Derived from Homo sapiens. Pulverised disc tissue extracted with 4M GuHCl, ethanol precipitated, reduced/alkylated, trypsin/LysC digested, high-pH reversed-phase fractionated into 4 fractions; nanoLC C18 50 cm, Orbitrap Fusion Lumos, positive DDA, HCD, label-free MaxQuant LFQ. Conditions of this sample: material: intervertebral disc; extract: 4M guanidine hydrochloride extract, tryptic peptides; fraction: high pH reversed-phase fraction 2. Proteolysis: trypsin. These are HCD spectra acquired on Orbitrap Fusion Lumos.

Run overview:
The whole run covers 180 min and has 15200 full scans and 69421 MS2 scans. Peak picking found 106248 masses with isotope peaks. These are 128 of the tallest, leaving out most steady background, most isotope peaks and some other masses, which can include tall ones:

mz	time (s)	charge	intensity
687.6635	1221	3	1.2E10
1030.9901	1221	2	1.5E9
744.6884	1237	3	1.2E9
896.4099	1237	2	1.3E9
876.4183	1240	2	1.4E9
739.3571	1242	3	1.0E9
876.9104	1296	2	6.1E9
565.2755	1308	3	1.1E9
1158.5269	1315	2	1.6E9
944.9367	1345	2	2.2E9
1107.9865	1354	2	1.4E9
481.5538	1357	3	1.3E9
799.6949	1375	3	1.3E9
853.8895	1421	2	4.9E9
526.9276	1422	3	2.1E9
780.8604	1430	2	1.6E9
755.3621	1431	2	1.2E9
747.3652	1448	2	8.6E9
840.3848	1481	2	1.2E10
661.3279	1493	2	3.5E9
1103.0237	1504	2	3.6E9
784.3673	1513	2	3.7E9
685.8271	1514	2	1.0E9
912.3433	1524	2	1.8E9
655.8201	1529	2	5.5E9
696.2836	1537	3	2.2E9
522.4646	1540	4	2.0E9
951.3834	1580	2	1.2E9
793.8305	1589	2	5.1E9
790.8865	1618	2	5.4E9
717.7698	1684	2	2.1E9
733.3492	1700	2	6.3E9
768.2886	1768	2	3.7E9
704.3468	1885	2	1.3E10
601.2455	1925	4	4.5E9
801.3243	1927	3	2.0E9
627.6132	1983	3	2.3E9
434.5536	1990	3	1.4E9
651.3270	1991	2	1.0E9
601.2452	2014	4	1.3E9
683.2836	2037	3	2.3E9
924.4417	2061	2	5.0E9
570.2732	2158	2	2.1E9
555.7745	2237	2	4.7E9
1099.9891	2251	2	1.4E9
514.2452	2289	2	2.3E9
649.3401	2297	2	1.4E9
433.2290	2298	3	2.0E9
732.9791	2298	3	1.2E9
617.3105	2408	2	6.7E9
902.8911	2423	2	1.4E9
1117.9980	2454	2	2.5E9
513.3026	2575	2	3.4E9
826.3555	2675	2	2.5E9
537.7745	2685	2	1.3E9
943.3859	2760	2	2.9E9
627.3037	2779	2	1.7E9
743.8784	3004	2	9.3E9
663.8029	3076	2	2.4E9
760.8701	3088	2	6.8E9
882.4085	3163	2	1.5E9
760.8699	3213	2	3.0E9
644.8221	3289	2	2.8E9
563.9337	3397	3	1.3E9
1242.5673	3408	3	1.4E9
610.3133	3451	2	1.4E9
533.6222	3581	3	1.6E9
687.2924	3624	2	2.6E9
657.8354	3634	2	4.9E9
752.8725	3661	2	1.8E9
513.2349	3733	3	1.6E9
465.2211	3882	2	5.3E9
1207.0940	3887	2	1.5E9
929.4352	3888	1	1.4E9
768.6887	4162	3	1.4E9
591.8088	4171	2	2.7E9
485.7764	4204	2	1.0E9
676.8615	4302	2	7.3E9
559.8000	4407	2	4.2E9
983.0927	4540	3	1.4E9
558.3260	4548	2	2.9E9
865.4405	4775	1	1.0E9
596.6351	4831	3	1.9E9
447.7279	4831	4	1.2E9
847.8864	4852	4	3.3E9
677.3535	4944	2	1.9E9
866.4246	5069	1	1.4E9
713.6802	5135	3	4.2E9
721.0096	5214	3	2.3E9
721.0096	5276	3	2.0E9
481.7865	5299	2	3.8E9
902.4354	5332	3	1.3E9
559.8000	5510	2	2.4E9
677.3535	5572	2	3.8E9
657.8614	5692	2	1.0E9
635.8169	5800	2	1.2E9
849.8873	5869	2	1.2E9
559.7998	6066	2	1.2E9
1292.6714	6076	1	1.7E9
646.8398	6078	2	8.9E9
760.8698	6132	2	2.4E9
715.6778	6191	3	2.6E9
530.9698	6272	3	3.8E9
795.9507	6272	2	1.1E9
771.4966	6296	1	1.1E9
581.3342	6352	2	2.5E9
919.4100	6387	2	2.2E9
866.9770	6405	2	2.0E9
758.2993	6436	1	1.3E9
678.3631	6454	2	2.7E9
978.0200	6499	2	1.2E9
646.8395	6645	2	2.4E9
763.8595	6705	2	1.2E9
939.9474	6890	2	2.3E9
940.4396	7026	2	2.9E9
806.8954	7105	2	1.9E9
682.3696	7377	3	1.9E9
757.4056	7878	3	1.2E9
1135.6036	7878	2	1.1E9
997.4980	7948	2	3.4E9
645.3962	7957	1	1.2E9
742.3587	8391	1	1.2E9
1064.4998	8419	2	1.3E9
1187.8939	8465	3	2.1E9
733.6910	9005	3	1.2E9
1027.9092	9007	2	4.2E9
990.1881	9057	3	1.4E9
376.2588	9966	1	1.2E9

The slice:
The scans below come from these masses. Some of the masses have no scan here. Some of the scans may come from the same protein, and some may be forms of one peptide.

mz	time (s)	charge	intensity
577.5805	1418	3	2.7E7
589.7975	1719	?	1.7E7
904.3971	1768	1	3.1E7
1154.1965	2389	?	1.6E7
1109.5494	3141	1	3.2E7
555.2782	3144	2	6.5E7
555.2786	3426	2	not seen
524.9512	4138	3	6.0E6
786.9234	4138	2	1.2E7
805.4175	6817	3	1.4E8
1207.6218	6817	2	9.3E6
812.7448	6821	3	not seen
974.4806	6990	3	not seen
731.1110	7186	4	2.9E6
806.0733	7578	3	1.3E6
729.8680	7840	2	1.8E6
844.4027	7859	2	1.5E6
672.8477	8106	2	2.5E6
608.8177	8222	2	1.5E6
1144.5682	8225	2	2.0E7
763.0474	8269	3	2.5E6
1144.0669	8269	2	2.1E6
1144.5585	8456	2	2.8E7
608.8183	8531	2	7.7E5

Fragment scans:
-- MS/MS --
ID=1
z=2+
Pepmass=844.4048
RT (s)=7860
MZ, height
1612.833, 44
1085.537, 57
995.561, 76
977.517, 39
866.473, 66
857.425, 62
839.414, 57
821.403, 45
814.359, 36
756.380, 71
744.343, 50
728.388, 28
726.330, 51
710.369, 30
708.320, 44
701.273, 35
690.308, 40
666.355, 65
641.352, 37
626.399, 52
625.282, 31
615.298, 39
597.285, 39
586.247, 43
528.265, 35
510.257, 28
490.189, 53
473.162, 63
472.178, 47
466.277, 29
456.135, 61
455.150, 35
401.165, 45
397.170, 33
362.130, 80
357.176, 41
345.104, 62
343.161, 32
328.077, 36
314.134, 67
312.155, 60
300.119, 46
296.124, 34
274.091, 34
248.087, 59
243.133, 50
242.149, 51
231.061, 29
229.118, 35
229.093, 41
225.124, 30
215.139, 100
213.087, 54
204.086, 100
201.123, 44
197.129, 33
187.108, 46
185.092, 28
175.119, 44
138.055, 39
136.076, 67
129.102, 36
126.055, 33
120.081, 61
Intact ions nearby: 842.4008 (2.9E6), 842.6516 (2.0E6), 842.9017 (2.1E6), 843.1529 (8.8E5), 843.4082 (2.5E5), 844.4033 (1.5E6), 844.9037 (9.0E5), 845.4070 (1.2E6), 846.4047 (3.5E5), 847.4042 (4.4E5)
Marked peaks: 248.087 is y2 +ND, 362.130 is y3 +N, 490.189 is y4 +Q, 243.133 is b2 +EI, 744.343 is b7, 857.425 is b8 +L, 1085.537 is b10 +LD, 231.061 is y2-NH3, 345.104 is y3-NH3, 472.178 is y4-H2O, 473.162 is y4-NH3, 586.247 is y5-NH3, 701.273 is y6-NH3, 814.359 is y7-NH3, 225.124 is b2-H2O, 312.155 is b3-H2O, 625.282 is b6-H2O, 726.330 is b7-H2O, 839.414 is b8-H2O, 215.139 is a2, 296.124 is int(PDT-H2O), 300.119 is int(SPD), 314.134 is int(PDT), 357.176 is int(DLQ), 401.165 is int(SPDT), 528.265 is int(PDTTL), 641.352 is int(PDTTLL)
Top candidate: EISPDTTLLDLQNND, 0.99
Source protein: Biglycan (BGN, P21810)

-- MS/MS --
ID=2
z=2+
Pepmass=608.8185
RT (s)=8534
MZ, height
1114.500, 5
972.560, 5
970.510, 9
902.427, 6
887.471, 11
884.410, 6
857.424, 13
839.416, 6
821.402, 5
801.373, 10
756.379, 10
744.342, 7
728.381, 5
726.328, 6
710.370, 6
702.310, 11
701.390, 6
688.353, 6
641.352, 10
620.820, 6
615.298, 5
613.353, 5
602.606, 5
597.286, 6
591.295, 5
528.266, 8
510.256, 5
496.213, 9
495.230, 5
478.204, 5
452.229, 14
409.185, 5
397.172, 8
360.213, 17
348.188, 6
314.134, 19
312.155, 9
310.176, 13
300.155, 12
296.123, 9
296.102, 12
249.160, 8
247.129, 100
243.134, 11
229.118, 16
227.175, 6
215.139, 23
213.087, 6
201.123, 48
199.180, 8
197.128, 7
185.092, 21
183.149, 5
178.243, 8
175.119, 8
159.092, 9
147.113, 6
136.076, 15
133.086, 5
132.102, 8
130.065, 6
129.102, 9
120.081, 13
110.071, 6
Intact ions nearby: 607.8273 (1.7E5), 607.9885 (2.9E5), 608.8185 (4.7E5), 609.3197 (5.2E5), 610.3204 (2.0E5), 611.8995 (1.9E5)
Against scan 1, this peptide measures about 471.17 Da lighter. The peaks in common include that scan's b2, b7 and b8.
Marked peaks: 132.102 is y1 +L, 247.129 is y2 +D, 360.213 is y3 +L, 887.471 is y8, 243.134 is b2 +EI, 744.342 is b7, 857.424 is b8 +L, 970.510 is b9 +L, 229.118 is y2-H2O, 312.155 is b3-H2O, 726.328 is b7-H2O, 839.416 is b8-H2O, 215.139 is a2, 296.123 is int(PDT-H2O), 314.134 is int(PDT), 528.266 is int(PDTTL), 641.352 is int(PDTTLL)
Top candidate: EISPDTTLLDL, 0.99
Source protein: Biglycan (BGN, P21810)

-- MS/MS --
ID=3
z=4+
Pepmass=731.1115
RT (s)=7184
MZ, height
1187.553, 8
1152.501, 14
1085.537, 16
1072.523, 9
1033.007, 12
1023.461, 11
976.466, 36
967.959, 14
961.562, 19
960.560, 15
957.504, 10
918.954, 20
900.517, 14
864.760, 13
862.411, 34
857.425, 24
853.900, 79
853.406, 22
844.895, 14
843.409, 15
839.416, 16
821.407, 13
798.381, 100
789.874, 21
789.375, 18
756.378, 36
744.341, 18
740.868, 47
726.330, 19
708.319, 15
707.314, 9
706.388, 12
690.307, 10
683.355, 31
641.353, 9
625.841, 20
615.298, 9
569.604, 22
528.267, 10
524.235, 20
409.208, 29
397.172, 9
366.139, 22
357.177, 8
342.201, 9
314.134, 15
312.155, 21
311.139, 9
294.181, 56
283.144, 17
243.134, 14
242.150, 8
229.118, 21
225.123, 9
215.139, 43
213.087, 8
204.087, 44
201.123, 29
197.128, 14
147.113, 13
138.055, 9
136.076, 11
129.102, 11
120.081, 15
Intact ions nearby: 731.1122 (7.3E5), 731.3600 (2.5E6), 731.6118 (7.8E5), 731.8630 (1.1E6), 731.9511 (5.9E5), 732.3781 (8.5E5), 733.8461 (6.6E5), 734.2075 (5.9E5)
Against scan 1, this peptide measures about 1233.62 Da heavier. The peaks in common include scan 1's b2, b7, b8 and b10.
Marked peaks: 147.113 is y1 +K, 294.181 is y2 +F, 409.208 is y3 +D, 524.235 is y4 +D, 625.841 is y10²⁺, 683.355 is y11²⁺ +D, 740.868 is y12²⁺ +N[Deamidated], 798.381 is y13²⁺ +N[Deamidated], 862.411 is y14²⁺ +Q, 918.954 is y15²⁺ +L, 976.466 is y16²⁺ +D, 1033.007 is y17²⁺ +L, 864.760 is y22³⁺, 243.134 is b2 +EI, 744.341 is b7, 857.425 is b8 +L, 1085.537 is b10 +LD, 129.102 is y1-H2O, 789.375 is y13-H2O²⁺, 789.874 is y13-NH3²⁺, 853.406 is y14-H2O²⁺, 853.900 is y14-NH3²⁺, 967.959 is y16-NH3²⁺, 225.123 is b2-H2O, 312.155 is b3-H2O, 726.330 is b7-H2O, 839.416 is b8-H2O, 215.139 is a2, 201.123 is int(IS), 213.087 is int(PD), 229.118 is int(LD), 242.150 is int(LQ), 314.134 is int(PDT), 342.201 is int(LLD), 357.177 is int(DLQ), 528.267 is int(PDTTL), 641.353 is int(PDTTLL), 120.081 is immonium F
Top candidate: EISPDTTLLDLQN[Deamidated]N[Deamidated]DISELRKDDFK, 0.98
Source protein: Biglycan (BGN, P21810)

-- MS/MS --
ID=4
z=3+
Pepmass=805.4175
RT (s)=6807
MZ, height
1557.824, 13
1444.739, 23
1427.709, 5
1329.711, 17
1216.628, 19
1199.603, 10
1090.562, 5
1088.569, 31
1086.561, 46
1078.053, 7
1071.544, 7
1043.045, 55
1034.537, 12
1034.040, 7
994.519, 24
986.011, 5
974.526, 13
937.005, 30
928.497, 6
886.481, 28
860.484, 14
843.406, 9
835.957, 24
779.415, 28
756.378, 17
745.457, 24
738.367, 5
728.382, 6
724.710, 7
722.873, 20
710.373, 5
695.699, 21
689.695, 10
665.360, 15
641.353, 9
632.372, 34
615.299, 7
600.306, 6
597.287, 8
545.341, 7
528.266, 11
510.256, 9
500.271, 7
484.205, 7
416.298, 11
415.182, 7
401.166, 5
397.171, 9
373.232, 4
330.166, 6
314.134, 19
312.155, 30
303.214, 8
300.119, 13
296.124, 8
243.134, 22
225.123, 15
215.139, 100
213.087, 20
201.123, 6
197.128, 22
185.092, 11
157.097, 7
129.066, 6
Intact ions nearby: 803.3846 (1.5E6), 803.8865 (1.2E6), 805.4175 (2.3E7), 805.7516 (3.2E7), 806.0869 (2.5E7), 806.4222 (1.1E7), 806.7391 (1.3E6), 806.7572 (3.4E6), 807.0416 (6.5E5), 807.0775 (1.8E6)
Compared with scan 1, this peptide measures about 726.44 Da heavier. Shared peaks include scan 1's b2. Moved by the same mass: that scan's y2 to 974.526 (y8 here), y3 to 1088.569 (y9 here), y4 to 1216.628 (y10 here).
Marked peaks: 303.214 is y2 +RK, 416.298 is y3 +L, 545.341 is y4 +E, 632.372 is y5 +S, 745.457 is y6 +I, 373.232 is y6²⁺, 860.484 is y7 +D, 974.526 is y8 +N, 1088.569 is y9 +N, 1216.628 is y10 +Q, 1329.711 is y11 +L, 665.360 is y11²⁺, 1444.739 is y12 +D, 722.873 is y12²⁺, 1557.824 is y13 +L, 779.415 is y13²⁺, 835.957 is y14²⁺ +L, 886.481 is y15²⁺ +T, 937.005 is y16²⁺ +T, 994.519 is y17²⁺ +D, 1043.045 is y18²⁺ +P, 695.699 is y18³⁺, 1086.561 is y19²⁺ +S, 724.710 is y19³⁺, 243.134 is b2 +EI, 330.166 is b3 +S, 1071.544 is y9-NH3, 1199.603 is y10-NH3, 600.306 is y10-NH3²⁺, 1427.709 is y12-NH3, 928.497 is y16-NH3²⁺, 986.011 is y17-NH3²⁺, 1034.040 is y18-H2O²⁺, 1034.537 is y18-NH3²⁺, 1078.053 is y19-NH3²⁺, 225.123 is b2-H2O, 312.155 is b3-H2O, 215.139 is a2, 157.097 is int(SP-CO), 185.092 is int(SP), 201.123 is int(IS), 213.087 is int(PD), 296.124 is int(PDT-H2O), 300.119 is int(SPD), 314.134 is int(PDT), 401.166 is int(SPDT), 415.182 is int(PDTT), 528.266 is int(PDTTL), 641.353 is int(PDTTLL)
Top candidate: EISPDTTLLDLQNNDISELRK, 0.99
Source protein: Biglycan (BGN, P21810)

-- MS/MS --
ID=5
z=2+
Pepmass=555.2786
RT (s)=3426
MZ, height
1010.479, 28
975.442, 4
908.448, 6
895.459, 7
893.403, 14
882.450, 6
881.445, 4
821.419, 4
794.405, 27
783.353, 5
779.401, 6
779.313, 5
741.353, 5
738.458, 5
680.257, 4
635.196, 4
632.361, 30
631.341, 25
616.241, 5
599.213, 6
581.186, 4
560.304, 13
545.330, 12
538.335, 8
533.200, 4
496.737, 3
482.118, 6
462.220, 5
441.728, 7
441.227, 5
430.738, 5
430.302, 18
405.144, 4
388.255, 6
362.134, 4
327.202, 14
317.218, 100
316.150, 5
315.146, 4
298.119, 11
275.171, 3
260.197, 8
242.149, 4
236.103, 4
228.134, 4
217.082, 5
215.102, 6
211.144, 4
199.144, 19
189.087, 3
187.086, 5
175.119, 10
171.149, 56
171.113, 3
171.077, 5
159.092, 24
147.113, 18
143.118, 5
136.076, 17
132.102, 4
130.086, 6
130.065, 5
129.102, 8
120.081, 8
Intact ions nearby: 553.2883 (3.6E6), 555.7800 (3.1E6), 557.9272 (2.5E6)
Marked peaks: 147.113 is y1 +K, 260.197 is y2 +L, 317.218 is y3 +G, 430.302 is y4 +L, 545.330 is y5 +D, 632.361 is y6 +S, 783.353 is y7 +C[Trioxidation], 1010.479 is y9 +VQ, 199.144 is b2 +VV, 327.202 is b3 +Q, 680.257 is b6 +C[Trioxidation]SD, 129.102 is y1-H2O, 130.086 is y1-NH3, 893.403 is y8-H2O, 496.737 is y9-H2O²⁺, 171.149 is a2, 143.118 is int(LG-CO), 171.113 is int(LG), 228.134 is int(VQ), 316.150 is int(SDL), 482.118 is int(QC[Trioxidation]SD)
Top candidate: VVQC[Trioxidation]SDLGLK, 0.90
Source protein: Biglycan (BGN, P21810)

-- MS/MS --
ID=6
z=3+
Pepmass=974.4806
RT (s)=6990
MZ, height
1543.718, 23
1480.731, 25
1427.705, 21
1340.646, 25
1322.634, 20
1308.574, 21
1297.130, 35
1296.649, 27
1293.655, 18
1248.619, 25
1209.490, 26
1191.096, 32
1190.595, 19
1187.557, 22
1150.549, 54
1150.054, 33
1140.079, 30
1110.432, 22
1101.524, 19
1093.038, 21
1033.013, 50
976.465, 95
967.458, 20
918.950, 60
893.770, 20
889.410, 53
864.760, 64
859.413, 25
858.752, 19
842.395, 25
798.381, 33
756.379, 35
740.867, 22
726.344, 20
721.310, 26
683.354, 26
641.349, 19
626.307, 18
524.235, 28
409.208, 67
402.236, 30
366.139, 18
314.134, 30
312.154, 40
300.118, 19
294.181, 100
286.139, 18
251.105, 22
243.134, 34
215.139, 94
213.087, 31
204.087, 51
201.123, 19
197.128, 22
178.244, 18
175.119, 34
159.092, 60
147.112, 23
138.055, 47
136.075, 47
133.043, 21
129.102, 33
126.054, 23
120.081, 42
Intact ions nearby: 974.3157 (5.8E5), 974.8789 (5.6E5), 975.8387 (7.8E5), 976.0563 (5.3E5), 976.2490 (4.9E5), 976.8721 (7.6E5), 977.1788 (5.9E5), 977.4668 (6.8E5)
The same neutral mass as scan 3, at another charge, but 3 min earlier. Shared peaks include scan 3's y4, y11²⁺, y12²⁺, y13²⁺, y15²⁺, y16²⁺, y17²⁺ and y22³⁺.
Marked peaks: 147.112 is y1 +K, 294.181 is y2 +F, 409.208 is y3 +D, 524.235 is y4 +D, 683.354 is y11²⁺, 1480.731 is y12 +N[Deamidated], 740.867 is y12²⁺, 798.381 is y13²⁺ +N[Deamidated], 918.950 is y15²⁺ +LQ, 976.465 is y16²⁺ +D, 1033.013 is y17²⁺ +L, 1140.079 is y19²⁺ +TL, 1190.595 is y20²⁺ +T, 864.760 is y22³⁺ +PD, 893.770 is y23³⁺ +S, 243.134 is b2 +EI, 129.102 is y1-H2O, 967.458 is y16-H2O²⁺, 312.154 is b3-H2O, 1191.096 is b21-NH3²⁺, 215.139 is a2, 201.123 is int(IS), 213.087 is int(PD), 300.118 is int(SPD), 314.134 is int(PDT), 641.349 is int(PDTTLL), 120.081 is immonium F
Top candidate: EISPDTTLLDLQN[Deamidated]N[Deamidated]DISELRKDDFK, 0.98
Source protein: Biglycan (BGN, P21810)

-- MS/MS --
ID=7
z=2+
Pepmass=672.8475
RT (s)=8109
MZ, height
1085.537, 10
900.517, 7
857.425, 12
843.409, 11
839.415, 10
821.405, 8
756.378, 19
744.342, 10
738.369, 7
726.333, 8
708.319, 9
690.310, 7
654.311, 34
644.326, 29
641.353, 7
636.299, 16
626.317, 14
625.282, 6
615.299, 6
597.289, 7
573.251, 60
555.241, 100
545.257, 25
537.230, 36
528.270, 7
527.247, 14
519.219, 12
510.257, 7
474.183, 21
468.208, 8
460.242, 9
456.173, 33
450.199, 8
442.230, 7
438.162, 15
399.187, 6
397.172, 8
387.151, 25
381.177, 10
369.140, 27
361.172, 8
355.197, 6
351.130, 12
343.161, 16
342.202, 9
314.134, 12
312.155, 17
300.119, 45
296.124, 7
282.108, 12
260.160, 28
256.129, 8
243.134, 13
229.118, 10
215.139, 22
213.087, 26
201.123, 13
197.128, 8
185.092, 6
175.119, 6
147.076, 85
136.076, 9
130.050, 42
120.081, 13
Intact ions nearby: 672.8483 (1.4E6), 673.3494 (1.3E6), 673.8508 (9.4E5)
Compared with scan 2, the neutral mass is about 128.06 Da heavier. Recurring here: scan 2's b2, b7 and b8. Moved by the same mass: scan 2's y1 to 260.160 (y2 here).
Marked peaks: 147.076 is y1 +Q, 260.160 is y2 +L, 243.134 is b2 +EI, 744.342 is b7, 857.425 is b8 +L, 1085.537 is b10 +LD, 130.050 is y1-NH3, 312.155 is b3-H2O, 625.282 is b6-H2O, 726.333 is b7-H2O, 839.415 is b8-H2O, 215.139 is a2, 282.108 is int(SPD-H2O), 296.124 is int(PDT-H2O), 300.119 is int(SPD), 314.134 is int(PDT), 342.202 is int(LLD), 528.270 is int(PDTTL), 641.353 is int(PDTTLL)
Top candidate: EISPDTTLLDLQ, 0.90
Source protein: Biglycan (BGN, P21810)

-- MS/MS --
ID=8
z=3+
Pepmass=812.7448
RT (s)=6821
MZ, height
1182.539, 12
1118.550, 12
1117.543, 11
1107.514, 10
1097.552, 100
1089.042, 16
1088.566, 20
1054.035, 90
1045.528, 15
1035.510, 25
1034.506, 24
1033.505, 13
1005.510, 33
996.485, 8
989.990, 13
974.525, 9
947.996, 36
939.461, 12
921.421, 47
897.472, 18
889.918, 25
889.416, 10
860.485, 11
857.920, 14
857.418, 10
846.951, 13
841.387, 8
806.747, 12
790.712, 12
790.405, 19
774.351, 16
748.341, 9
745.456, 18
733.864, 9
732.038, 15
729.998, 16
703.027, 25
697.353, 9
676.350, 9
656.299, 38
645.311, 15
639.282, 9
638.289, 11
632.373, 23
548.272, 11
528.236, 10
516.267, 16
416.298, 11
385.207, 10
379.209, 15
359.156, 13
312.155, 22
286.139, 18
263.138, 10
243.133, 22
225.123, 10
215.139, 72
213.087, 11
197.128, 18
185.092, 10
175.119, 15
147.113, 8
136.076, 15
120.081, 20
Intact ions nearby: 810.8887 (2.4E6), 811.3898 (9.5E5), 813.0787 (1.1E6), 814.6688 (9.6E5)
Against scan 4, this peptide measures about 21.98 Da heavier. Recurring here: that scan's b2, y3, y5, y6, y7, y8 and y9. Shifted by that mass, divided by the ion's charge: that scan's y12²⁺ to 733.864, y13²⁺ to 790.405, y14²⁺ to 846.951, y15²⁺ to 897.472, y16²⁺ to 947.996.
Marked peaks: 147.113 is y1 +K, 416.298 is y3 +LR, 632.373 is y5 +SE, 745.456 is y6 +I, 860.485 is y7 +D, 974.525 is y8 +N, 1088.566 is y9 +N, 733.864 is y12²⁺ +D[Cation:Na]LQ, 790.405 is y13²⁺ +L, 846.951 is y14²⁺ +L, 897.472 is y15²⁺ +T, 947.996 is y16²⁺ +T, 1005.510 is y17²⁺ +D, 1054.035 is y18²⁺ +P, 703.027 is y18³⁺, 1097.552 is y19²⁺ +S, 732.038 is y19³⁺, 243.133 is b2 +EI, 857.418 is b8, 1107.514 is b10 +LD[Cation:Na], 1045.528 is y18-NH3²⁺, 1089.042 is y19-NH3²⁺, 225.123 is b2-H2O, 312.155 is b3-H2O, 215.139 is a2, 806.747 is p-H2O³⁺, 185.092 is int(SP), 213.087 is int(PD)
Top candidate: EISPDTTLLDLQNNDISELRK + a sodium ion in place of a proton (+21.982 Da) (site open), 0.90
Source protein: Biglycan (BGN, P21810)

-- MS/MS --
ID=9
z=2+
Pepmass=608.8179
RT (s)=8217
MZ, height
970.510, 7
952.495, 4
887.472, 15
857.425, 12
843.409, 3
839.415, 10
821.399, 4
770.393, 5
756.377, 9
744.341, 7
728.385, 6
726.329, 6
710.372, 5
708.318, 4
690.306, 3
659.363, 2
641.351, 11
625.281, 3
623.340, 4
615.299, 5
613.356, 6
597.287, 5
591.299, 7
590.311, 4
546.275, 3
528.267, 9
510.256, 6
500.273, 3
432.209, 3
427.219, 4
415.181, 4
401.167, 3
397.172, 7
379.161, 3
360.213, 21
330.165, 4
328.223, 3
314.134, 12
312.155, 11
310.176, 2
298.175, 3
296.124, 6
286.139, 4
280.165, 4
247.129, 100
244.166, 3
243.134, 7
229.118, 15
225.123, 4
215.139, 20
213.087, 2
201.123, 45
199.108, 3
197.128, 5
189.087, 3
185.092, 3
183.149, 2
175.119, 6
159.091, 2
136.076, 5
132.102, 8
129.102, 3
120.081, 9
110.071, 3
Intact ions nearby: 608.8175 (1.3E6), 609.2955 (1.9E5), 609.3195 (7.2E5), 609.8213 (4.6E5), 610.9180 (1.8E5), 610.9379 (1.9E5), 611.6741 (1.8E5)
Same precursor as scan 2, but 5 min earlier. Recurring here: that scan's b2, b7, b8, b9, y1, y2, y3 and y8.
Marked peaks: 132.102 is y1 +L, 247.129 is y2 +D, 360.213 is y3 +L, 887.472 is y8, 243.134 is b2 +EI, 330.165 is b3 +S, 427.219 is b4 +P, 744.341 is b7 +DTT, 857.425 is b8 +L, 970.510 is b9 +L, 229.118 is y2-H2O, 225.123 is b2-H2O, 312.155 is b3-H2O, 625.281 is b6-H2O, 726.329 is b7-H2O, 839.415 is b8-H2O, 952.495 is b9-H2O, 215.139 is a2, 185.092 is int(SP), 201.123 is int(IS), 213.087 is int(PD), 280.165 is int(ISP-H2O), 296.124 is int(PDT-H2O), 298.175 is int(ISP), 314.134 is int(PDT), 328.223 is int(TLL), 401.167 is int(SPDT), 415.181 is int(PDTT), 528.267 is int(PDTTL), 641.351 is int(PDTTLL)
Top candidate: EISPDTTLLDL, 0.98
Source protein: Biglycan (BGN, P21810)

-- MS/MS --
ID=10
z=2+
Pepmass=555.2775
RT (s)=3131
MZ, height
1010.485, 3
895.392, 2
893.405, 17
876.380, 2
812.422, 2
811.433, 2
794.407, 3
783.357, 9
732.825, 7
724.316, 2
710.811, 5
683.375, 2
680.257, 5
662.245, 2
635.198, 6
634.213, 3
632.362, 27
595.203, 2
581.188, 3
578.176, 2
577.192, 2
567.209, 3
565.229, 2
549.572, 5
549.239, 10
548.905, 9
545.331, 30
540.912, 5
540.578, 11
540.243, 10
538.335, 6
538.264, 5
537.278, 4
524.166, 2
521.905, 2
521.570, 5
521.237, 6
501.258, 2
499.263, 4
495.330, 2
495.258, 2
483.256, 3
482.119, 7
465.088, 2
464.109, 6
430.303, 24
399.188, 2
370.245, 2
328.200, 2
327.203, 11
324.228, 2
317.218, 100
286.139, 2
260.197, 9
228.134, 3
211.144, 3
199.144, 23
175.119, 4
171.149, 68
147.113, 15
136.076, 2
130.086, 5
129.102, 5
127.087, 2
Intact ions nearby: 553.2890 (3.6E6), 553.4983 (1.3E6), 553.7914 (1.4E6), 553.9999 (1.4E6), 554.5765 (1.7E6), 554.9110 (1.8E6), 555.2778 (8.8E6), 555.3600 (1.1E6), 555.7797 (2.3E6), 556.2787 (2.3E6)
The same precursor as scan 5, but 5 min earlier. The peaks in common include scan 5's y1, y2, y3, y4, y5, y6, y7 and y9.
Marked peaks: 147.113 is y1 +K, 260.197 is y2 +L, 317.218 is y3 +G, 430.303 is y4 +L, 545.331 is y5 +D, 632.362 is y6 +S, 783.357 is y7 +C[Trioxidation], 1010.485 is y9 +VQ, 199.144 is b2 +VV, 327.203 is b3 +Q, 565.229 is b5 +C[Trioxidation]S, 680.257 is b6 +D, 129.102 is y1-H2O, 130.086 is y1-NH3, 893.405 is y8-H2O, 662.245 is b6-H2O, 171.149 is a2, 228.134 is int(VQ), 286.139 is int(DLG), 482.119 is int(QC[Trioxidation]SD)
Top candidate: VVQC[Trioxidation]SDLGLK, 0.90
Source protein: Biglycan (BGN, P21810)

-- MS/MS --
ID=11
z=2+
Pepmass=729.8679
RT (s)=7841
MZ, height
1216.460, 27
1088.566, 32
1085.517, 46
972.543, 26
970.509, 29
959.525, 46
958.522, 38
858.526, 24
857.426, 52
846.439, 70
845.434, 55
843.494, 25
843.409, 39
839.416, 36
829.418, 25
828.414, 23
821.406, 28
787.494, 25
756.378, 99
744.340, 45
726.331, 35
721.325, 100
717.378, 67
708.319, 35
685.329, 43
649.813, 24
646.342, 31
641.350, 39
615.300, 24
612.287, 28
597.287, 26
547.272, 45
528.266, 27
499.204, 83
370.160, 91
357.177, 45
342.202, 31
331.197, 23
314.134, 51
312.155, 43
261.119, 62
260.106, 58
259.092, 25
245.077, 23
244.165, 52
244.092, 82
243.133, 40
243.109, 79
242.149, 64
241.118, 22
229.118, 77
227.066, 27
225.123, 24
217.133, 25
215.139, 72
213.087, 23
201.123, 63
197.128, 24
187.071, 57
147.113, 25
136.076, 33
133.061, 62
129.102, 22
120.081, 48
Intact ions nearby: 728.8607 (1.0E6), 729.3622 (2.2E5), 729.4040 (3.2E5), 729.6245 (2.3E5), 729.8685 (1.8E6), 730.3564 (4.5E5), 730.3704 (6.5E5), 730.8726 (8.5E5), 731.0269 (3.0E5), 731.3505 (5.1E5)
Relative to scan 7, this peptide measures about 114.04 Da heavier. The peaks in common include scan 7's b2, b7 and b8. Shifted by that mass: that scan's y1 to 261.119 (y2 here).
Marked peaks: 133.061 is y1 +N, 261.119 is y2 +Q, 243.133 is b2 +EI, 744.340 is b7, 857.426 is b8 +L, 970.509 is b9 +L, 243.109 is y2-H2O, 244.092 is y2-NH3, 357.177 is y3-NH3, 225.123 is b2-H2O, 312.155 is b3-H2O, 726.331 is b7-H2O, 839.416 is b8-H2O, 215.139 is a2, 314.134 is int(PDT), 342.202 is int(LLD), 528.266 is int(PDTTL), 641.350 is int(PDTTLL)
Top candidate: EISPDTTLLDLQN, 0.99
Source protein: Biglycan (BGN, P21810)

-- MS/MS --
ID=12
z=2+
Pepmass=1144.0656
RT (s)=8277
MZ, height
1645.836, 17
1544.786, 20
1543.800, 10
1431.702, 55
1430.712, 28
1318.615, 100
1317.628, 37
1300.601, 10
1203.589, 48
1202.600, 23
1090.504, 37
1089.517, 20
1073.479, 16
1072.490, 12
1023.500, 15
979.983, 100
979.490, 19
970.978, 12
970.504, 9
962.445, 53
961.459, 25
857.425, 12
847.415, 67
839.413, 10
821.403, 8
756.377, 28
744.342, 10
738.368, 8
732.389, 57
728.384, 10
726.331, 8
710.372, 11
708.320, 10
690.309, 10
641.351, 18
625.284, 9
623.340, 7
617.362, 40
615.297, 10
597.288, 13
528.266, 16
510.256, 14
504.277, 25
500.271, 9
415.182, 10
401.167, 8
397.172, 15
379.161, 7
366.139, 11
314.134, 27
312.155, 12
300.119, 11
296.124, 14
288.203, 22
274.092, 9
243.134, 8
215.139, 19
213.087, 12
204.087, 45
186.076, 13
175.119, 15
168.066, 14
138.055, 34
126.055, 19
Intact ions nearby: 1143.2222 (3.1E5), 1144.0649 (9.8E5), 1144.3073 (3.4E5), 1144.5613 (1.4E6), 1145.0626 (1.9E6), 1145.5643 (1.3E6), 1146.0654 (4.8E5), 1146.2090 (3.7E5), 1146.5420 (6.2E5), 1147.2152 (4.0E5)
Relative to scan 3, the neutral mass is about 634.30 Da lighter. Shared peaks include that scan's b2, b7 and b8.
Marked peaks: 175.119 is y1 +R, 288.203 is y2 +L, 504.277 is y4 +SE, 617.362 is y5 +I, 732.389 is y6 +D, 847.415 is y7 +N[Deamidated], 961.459 is y8 +N, 1089.517 is y9 +Q, 1202.600 is y10 +L, 1317.628 is y11 +D, 1430.712 is y12 +L, 1543.800 is y13 +L, 979.490 is y17²⁺, 243.134 is b2 +EI, 744.342 is b7, 857.425 is b8 +L, 970.504 is b9 +L, 1072.490 is y9-NH3, 1300.601 is y11-NH3, 970.978 is y17-NH3²⁺, 312.155 is b3-H2O, 625.284 is b6-H2O, 726.331 is b7-H2O, 839.413 is b8-H2O, 215.139 is a2, 296.124 is int(PDT-H2O), 300.119 is int(SPD), 314.134 is int(PDT), 401.167 is int(SPDT), 415.182 is int(PDTT), 528.266 is int(PDTTL), 641.351 is int(PDTTLL)
Top candidate: EISPDTTLLDLQNN[Deamidated]DISELR, 0.98
Source protein: Biglycan (BGN, P21810)

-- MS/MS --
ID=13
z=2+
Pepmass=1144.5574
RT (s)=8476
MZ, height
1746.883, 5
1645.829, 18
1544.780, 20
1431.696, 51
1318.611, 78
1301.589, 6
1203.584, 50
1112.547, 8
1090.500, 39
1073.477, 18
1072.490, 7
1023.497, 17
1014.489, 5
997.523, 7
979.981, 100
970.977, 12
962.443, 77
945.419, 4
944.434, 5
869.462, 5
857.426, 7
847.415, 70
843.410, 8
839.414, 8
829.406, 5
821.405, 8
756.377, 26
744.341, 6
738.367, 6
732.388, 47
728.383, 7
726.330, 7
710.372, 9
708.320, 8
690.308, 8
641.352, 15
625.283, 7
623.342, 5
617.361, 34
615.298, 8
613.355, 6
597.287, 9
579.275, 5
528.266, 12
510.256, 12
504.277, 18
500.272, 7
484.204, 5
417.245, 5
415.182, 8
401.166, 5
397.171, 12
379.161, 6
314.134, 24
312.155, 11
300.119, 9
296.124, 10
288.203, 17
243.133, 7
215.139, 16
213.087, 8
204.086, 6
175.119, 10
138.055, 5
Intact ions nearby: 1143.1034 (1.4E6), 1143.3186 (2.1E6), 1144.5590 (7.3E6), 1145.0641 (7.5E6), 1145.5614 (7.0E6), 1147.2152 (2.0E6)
Against scan 12, this peptide measures about 0.98 Da heavier. The peaks in common include scan 12's b7, b8, y1, y2, y4, y5, y6 and y7. Shifted by that mass: that scan's y8 to 962.443, y9 to 1090.500, y10 to 1203.584, y11 to 1318.611, y12 to 1431.696.
Marked peaks: 175.119 is y1 +R, 288.203 is y2 +L, 417.245 is y3 +E, 504.277 is y4 +S, 617.361 is y5 +I, 732.388 is y6 +D, 847.415 is y7 +N[Deamidated], 962.443 is y8 +N[Deamidated], 1090.500 is y9 +Q, 1203.584 is y10 +L, 1318.611 is y11 +D, 1431.696 is y12 +L, 1544.780 is y13 +L, 1645.829 is y14 +T, 1746.883 is y15 +T, 979.981 is y17²⁺ +PD, 1023.497 is y18²⁺ +S, 243.133 is b2 +EI, 744.341 is b7, 857.426 is b8 +L, 829.406 is y7-H2O, 944.434 is y8-H2O, 945.419 is y8-NH3, 1072.490 is y9-H2O, 1073.477 is y9-NH3, 1301.589 is y11-NH3, 970.977 is y17-H2O²⁺, 1014.489 is y18-H2O²⁺, 312.155 is b3-H2O, 625.283 is b6-H2O, 726.330 is b7-H2O, 839.414 is b8-H2O, 215.139 is a2, 213.087 is int(PD), 296.124 is int(PDT-H2O), 300.119 is int(SPD), 314.134 is int(PDT), 401.166 is int(SPDT), 415.182 is int(PDTT), 528.266 is int(PDTTL), 641.352 is int(PDTTLL)
Top candidate: EISPDTTLLDLQN[Deamidated]N[Deamidated]DISELR, 0.99
Source protein: Biglycan (BGN, P21810)

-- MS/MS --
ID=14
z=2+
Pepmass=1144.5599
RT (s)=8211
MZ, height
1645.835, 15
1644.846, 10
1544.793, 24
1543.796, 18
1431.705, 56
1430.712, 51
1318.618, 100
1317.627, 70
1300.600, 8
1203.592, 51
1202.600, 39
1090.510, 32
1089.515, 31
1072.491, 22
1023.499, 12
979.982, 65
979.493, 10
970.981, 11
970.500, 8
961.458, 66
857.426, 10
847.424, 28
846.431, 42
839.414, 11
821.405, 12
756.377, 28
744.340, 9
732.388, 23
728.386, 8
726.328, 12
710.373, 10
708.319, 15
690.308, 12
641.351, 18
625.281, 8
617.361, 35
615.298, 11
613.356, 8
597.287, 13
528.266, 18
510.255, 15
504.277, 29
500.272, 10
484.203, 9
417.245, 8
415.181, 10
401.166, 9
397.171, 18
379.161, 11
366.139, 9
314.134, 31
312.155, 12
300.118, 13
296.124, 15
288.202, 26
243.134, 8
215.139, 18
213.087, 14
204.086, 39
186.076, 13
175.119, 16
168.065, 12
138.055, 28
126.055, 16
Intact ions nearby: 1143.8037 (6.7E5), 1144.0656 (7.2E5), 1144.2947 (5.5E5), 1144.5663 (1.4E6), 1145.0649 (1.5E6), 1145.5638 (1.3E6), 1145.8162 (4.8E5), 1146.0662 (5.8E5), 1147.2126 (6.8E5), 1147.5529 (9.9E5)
Same precursor as scan 13, but 4 min earlier. A modification may sit on another residue here, which would move the fragments between the two sites. Shared peaks include that scan's y9, y10, y11, y12, y13, y14, y17²⁺ and y18²⁺.
Marked peaks: 175.119 is y1 +R, 288.202 is y2 +L, 417.245 is y3 +E, 504.277 is y4 +S, 617.361 is y5 +I, 732.388 is y6 +D, 846.431 is y7 +N, 961.458 is y8 +N[Deamidated], 1090.510 is y9 +Q[Deamidated], 1203.592 is y10 +L, 1318.618 is y11 +D, 1431.705 is y12 +L, 1544.793 is y13 +L, 1645.835 is y14 +T, 979.982 is y17²⁺ +PDT, 1023.499 is y18²⁺ +S, 243.134 is b2 +EI, 744.340 is b7, 857.426 is b8 +L, 970.500 is b9 +L, 1072.491 is y9-H2O, 1300.600 is y11-H2O, 970.981 is y17-H2O²⁺, 312.155 is b3-H2O, 625.281 is b6-H2O, 726.328 is b7-H2O, 839.414 is b8-H2O, 215.139 is a2, 213.087 is int(PD), 296.124 is int(PDT-H2O), 300.118 is int(SPD), 314.134 is int(PDT), 401.166 is int(SPDT), 415.181 is int(PDTT), 528.266 is int(PDTTL), 641.351 is int(PDTTLL)
Top candidate: EISPDTTLLDLQ[Deamidated]N[Deamidated]NDISELR, 0.55; alternatively EISPDTTLLDLQN[Deamidated]NDISELR via the M+1 peak, 0.10; alternatively EISPDTTLLDLQ[Deamidated]NN[Deamidated]DISELR, 0.10; alternatively anything else, 0.25
Source protein: Biglycan (BGN, P21810), if the peptide is right

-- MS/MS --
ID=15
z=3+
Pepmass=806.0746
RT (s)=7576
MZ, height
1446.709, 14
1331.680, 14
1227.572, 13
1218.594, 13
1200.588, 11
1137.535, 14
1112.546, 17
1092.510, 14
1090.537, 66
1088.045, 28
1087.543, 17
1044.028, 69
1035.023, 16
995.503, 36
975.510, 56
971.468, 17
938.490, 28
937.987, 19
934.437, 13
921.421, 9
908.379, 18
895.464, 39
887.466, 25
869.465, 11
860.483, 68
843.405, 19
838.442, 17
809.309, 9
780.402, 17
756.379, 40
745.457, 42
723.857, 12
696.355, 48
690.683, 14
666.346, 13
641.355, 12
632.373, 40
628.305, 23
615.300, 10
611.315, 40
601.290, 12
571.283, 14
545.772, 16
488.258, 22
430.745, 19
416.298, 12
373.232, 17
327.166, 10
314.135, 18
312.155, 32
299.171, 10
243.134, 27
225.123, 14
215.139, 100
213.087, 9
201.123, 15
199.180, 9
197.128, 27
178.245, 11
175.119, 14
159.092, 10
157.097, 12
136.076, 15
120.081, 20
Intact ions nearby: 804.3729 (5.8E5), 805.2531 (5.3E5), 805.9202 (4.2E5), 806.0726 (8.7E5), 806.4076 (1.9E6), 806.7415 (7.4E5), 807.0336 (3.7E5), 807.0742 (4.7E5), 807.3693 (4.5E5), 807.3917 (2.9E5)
Compared with scan 4, the neutral mass is about 1.97 Da heavier. Recurring here: scan 4's b2, y3, y5, y6, y6²⁺ and y7. Moved by the same mass, divided by the ion's charge: that scan's y9 to 1090.537, y10 to 1218.594, y11 to 1331.680, y11²⁺ to 666.346, y12 to 1446.709.
Marked peaks: 416.298 is y3 +LRK, 632.373 is y5 +SE, 745.457 is y6 +I, 373.232 is y6²⁺, 860.483 is y7 +D, 430.745 is y7²⁺, 975.510 is y8 +N[Deamidated], 488.258 is y8²⁺, 1090.537 is y9 +N[Deamidated], 545.772 is y9²⁺, 1218.594 is y10 +Q, 1331.680 is y11 +L, 666.346 is y11²⁺, 1446.709 is y12 +D, 723.857 is y12²⁺, 780.402 is y13²⁺ +L, 887.466 is y15²⁺ +TL, 937.987 is y16²⁺ +T, 995.503 is y17²⁺ +D, 1044.028 is y18²⁺ +P, 696.355 is y18³⁺, 1087.543 is y19²⁺ +S, 243.134 is b2 +EI, 1200.588 is y10-H2O, 601.290 is y10-NH3²⁺, 1035.023 is y18-H2O²⁺, 225.123 is b2-H2O, 312.155 is b3-H2O, 215.139 is a2, 201.123 is int(IS), 213.087 is int(PD), 314.135 is int(PDT), 641.355 is int(PDTTLL), 938.490 is y16²⁺ iso1, 1088.045 is y19²⁺ iso1
Top candidate: EISPDTTLLDLQN[Deamidated]N[Deamidated]DISELRK, 0.99
Source protein: Biglycan (BGN, P21810)

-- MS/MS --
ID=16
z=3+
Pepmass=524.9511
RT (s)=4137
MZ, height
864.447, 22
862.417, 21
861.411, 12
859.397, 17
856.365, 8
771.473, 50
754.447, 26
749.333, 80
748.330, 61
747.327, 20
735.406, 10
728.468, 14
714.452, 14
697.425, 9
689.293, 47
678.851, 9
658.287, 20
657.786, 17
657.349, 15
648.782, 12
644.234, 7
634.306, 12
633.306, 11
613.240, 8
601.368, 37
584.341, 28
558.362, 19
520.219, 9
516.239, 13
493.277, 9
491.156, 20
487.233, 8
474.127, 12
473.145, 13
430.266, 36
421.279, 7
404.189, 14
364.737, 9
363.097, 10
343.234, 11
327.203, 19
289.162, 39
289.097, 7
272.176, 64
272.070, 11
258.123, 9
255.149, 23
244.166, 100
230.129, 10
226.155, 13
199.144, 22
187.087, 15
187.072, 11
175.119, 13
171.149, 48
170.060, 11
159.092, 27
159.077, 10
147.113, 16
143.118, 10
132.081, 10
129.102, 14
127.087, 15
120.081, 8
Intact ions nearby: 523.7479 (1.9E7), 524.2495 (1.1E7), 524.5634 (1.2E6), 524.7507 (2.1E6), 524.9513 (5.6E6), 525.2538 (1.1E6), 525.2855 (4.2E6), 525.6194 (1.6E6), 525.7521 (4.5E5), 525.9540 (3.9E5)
Relative to scan 5, this peptide measures about 463.29 Da heavier. Recurring here: scan 5's b2, b3 and y1.
Marked peaks: 147.113 is y1 +K, 244.166 is y2 +P, 343.234 is y3 +V, 430.266 is y4 +S, 601.368 is y5 +K[Carbamyl], 714.452 is y6 +L, 771.473 is y7 +G, 199.144 is b2 +VV, 327.203 is b3 +Q, 487.233 is b4 +C[Carbamidomethyl], 689.293 is b6 +SD, 859.397 is b8 +LG, 129.102 is y1-H2O, 226.155 is y2-H2O, 584.341 is y5-NH3, 697.425 is y6-NH3, 754.447 is y7-NH3, 678.851 is y12-H2O²⁺, 171.149 is a2, 363.097 is int(C[Carbamidomethyl]SD), 491.156 is int(QC[Carbamidomethyl]SD)
Top candidate: VVQC[Carbamidomethyl]SDLGLK[Carbamyl]SVPK, 0.90
Source protein: Biglycan (BGN, P21810)

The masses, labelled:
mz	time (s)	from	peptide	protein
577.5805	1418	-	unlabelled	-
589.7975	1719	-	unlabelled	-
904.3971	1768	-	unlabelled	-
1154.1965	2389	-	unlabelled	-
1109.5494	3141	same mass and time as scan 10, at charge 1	VVQC[Trioxidation]SDLGLK	BGN
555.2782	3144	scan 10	VVQC[Trioxidation]SDLGLK	BGN
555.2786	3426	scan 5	VVQC[Trioxidation]SDLGLK	BGN
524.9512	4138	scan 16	VVQC[Carbamidomethyl]SDLGLK[Carbamyl]SVPK	BGN
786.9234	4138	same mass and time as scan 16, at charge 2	VVQC[Carbamidomethyl]SDLGLK[Carbamyl]SVPK	BGN
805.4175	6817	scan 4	EISPDTTLLDLQNNDISELRK	BGN
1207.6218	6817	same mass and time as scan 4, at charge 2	EISPDTTLLDLQNNDISELRK	BGN
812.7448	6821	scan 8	EISPDTTLLDLQNNDISELRK with a sodium ion in place of a proton (+21.982 Da) (unlocalised)	BGN
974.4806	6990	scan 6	EISPDTTLLDLQN[Deamidated]N[Deamidated]DISELRKDDFK	BGN
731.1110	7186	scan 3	EISPDTTLLDLQN[Deamidated]N[Deamidated]DISELRKDDFK	BGN
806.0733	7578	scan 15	EISPDTTLLDLQN[Deamidated]N[Deamidated]DISELRK	BGN
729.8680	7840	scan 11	EISPDTTLLDLQN	BGN
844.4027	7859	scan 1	EISPDTTLLDLQNND	BGN
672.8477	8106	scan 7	EISPDTTLLDLQ	BGN
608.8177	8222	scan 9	EISPDTTLLDL	BGN
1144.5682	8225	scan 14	EISPDTTLLDLQ[Deamidated]N[Deamidated]NDISELR (uncertain)	BGN, if the peptide is right
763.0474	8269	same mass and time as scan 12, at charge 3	EISPDTTLLDLQNN[Deamidated]DISELR	BGN
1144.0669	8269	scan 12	EISPDTTLLDLQNN[Deamidated]DISELR	BGN
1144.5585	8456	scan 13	EISPDTTLLDLQN[Deamidated]N[Deamidated]DISELR	BGN
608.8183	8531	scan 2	EISPDTTLLDL	BGN

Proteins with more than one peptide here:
- Scans 1, 2, 3, 4, 5, 6, 7, 8, 9, 10, 11, 12, 13, 15 and 16: 9 peptides of Biglycan (BGN, P21810). These scans cover residues 73-111 of its 368 residues. Scan 14 may belong here too.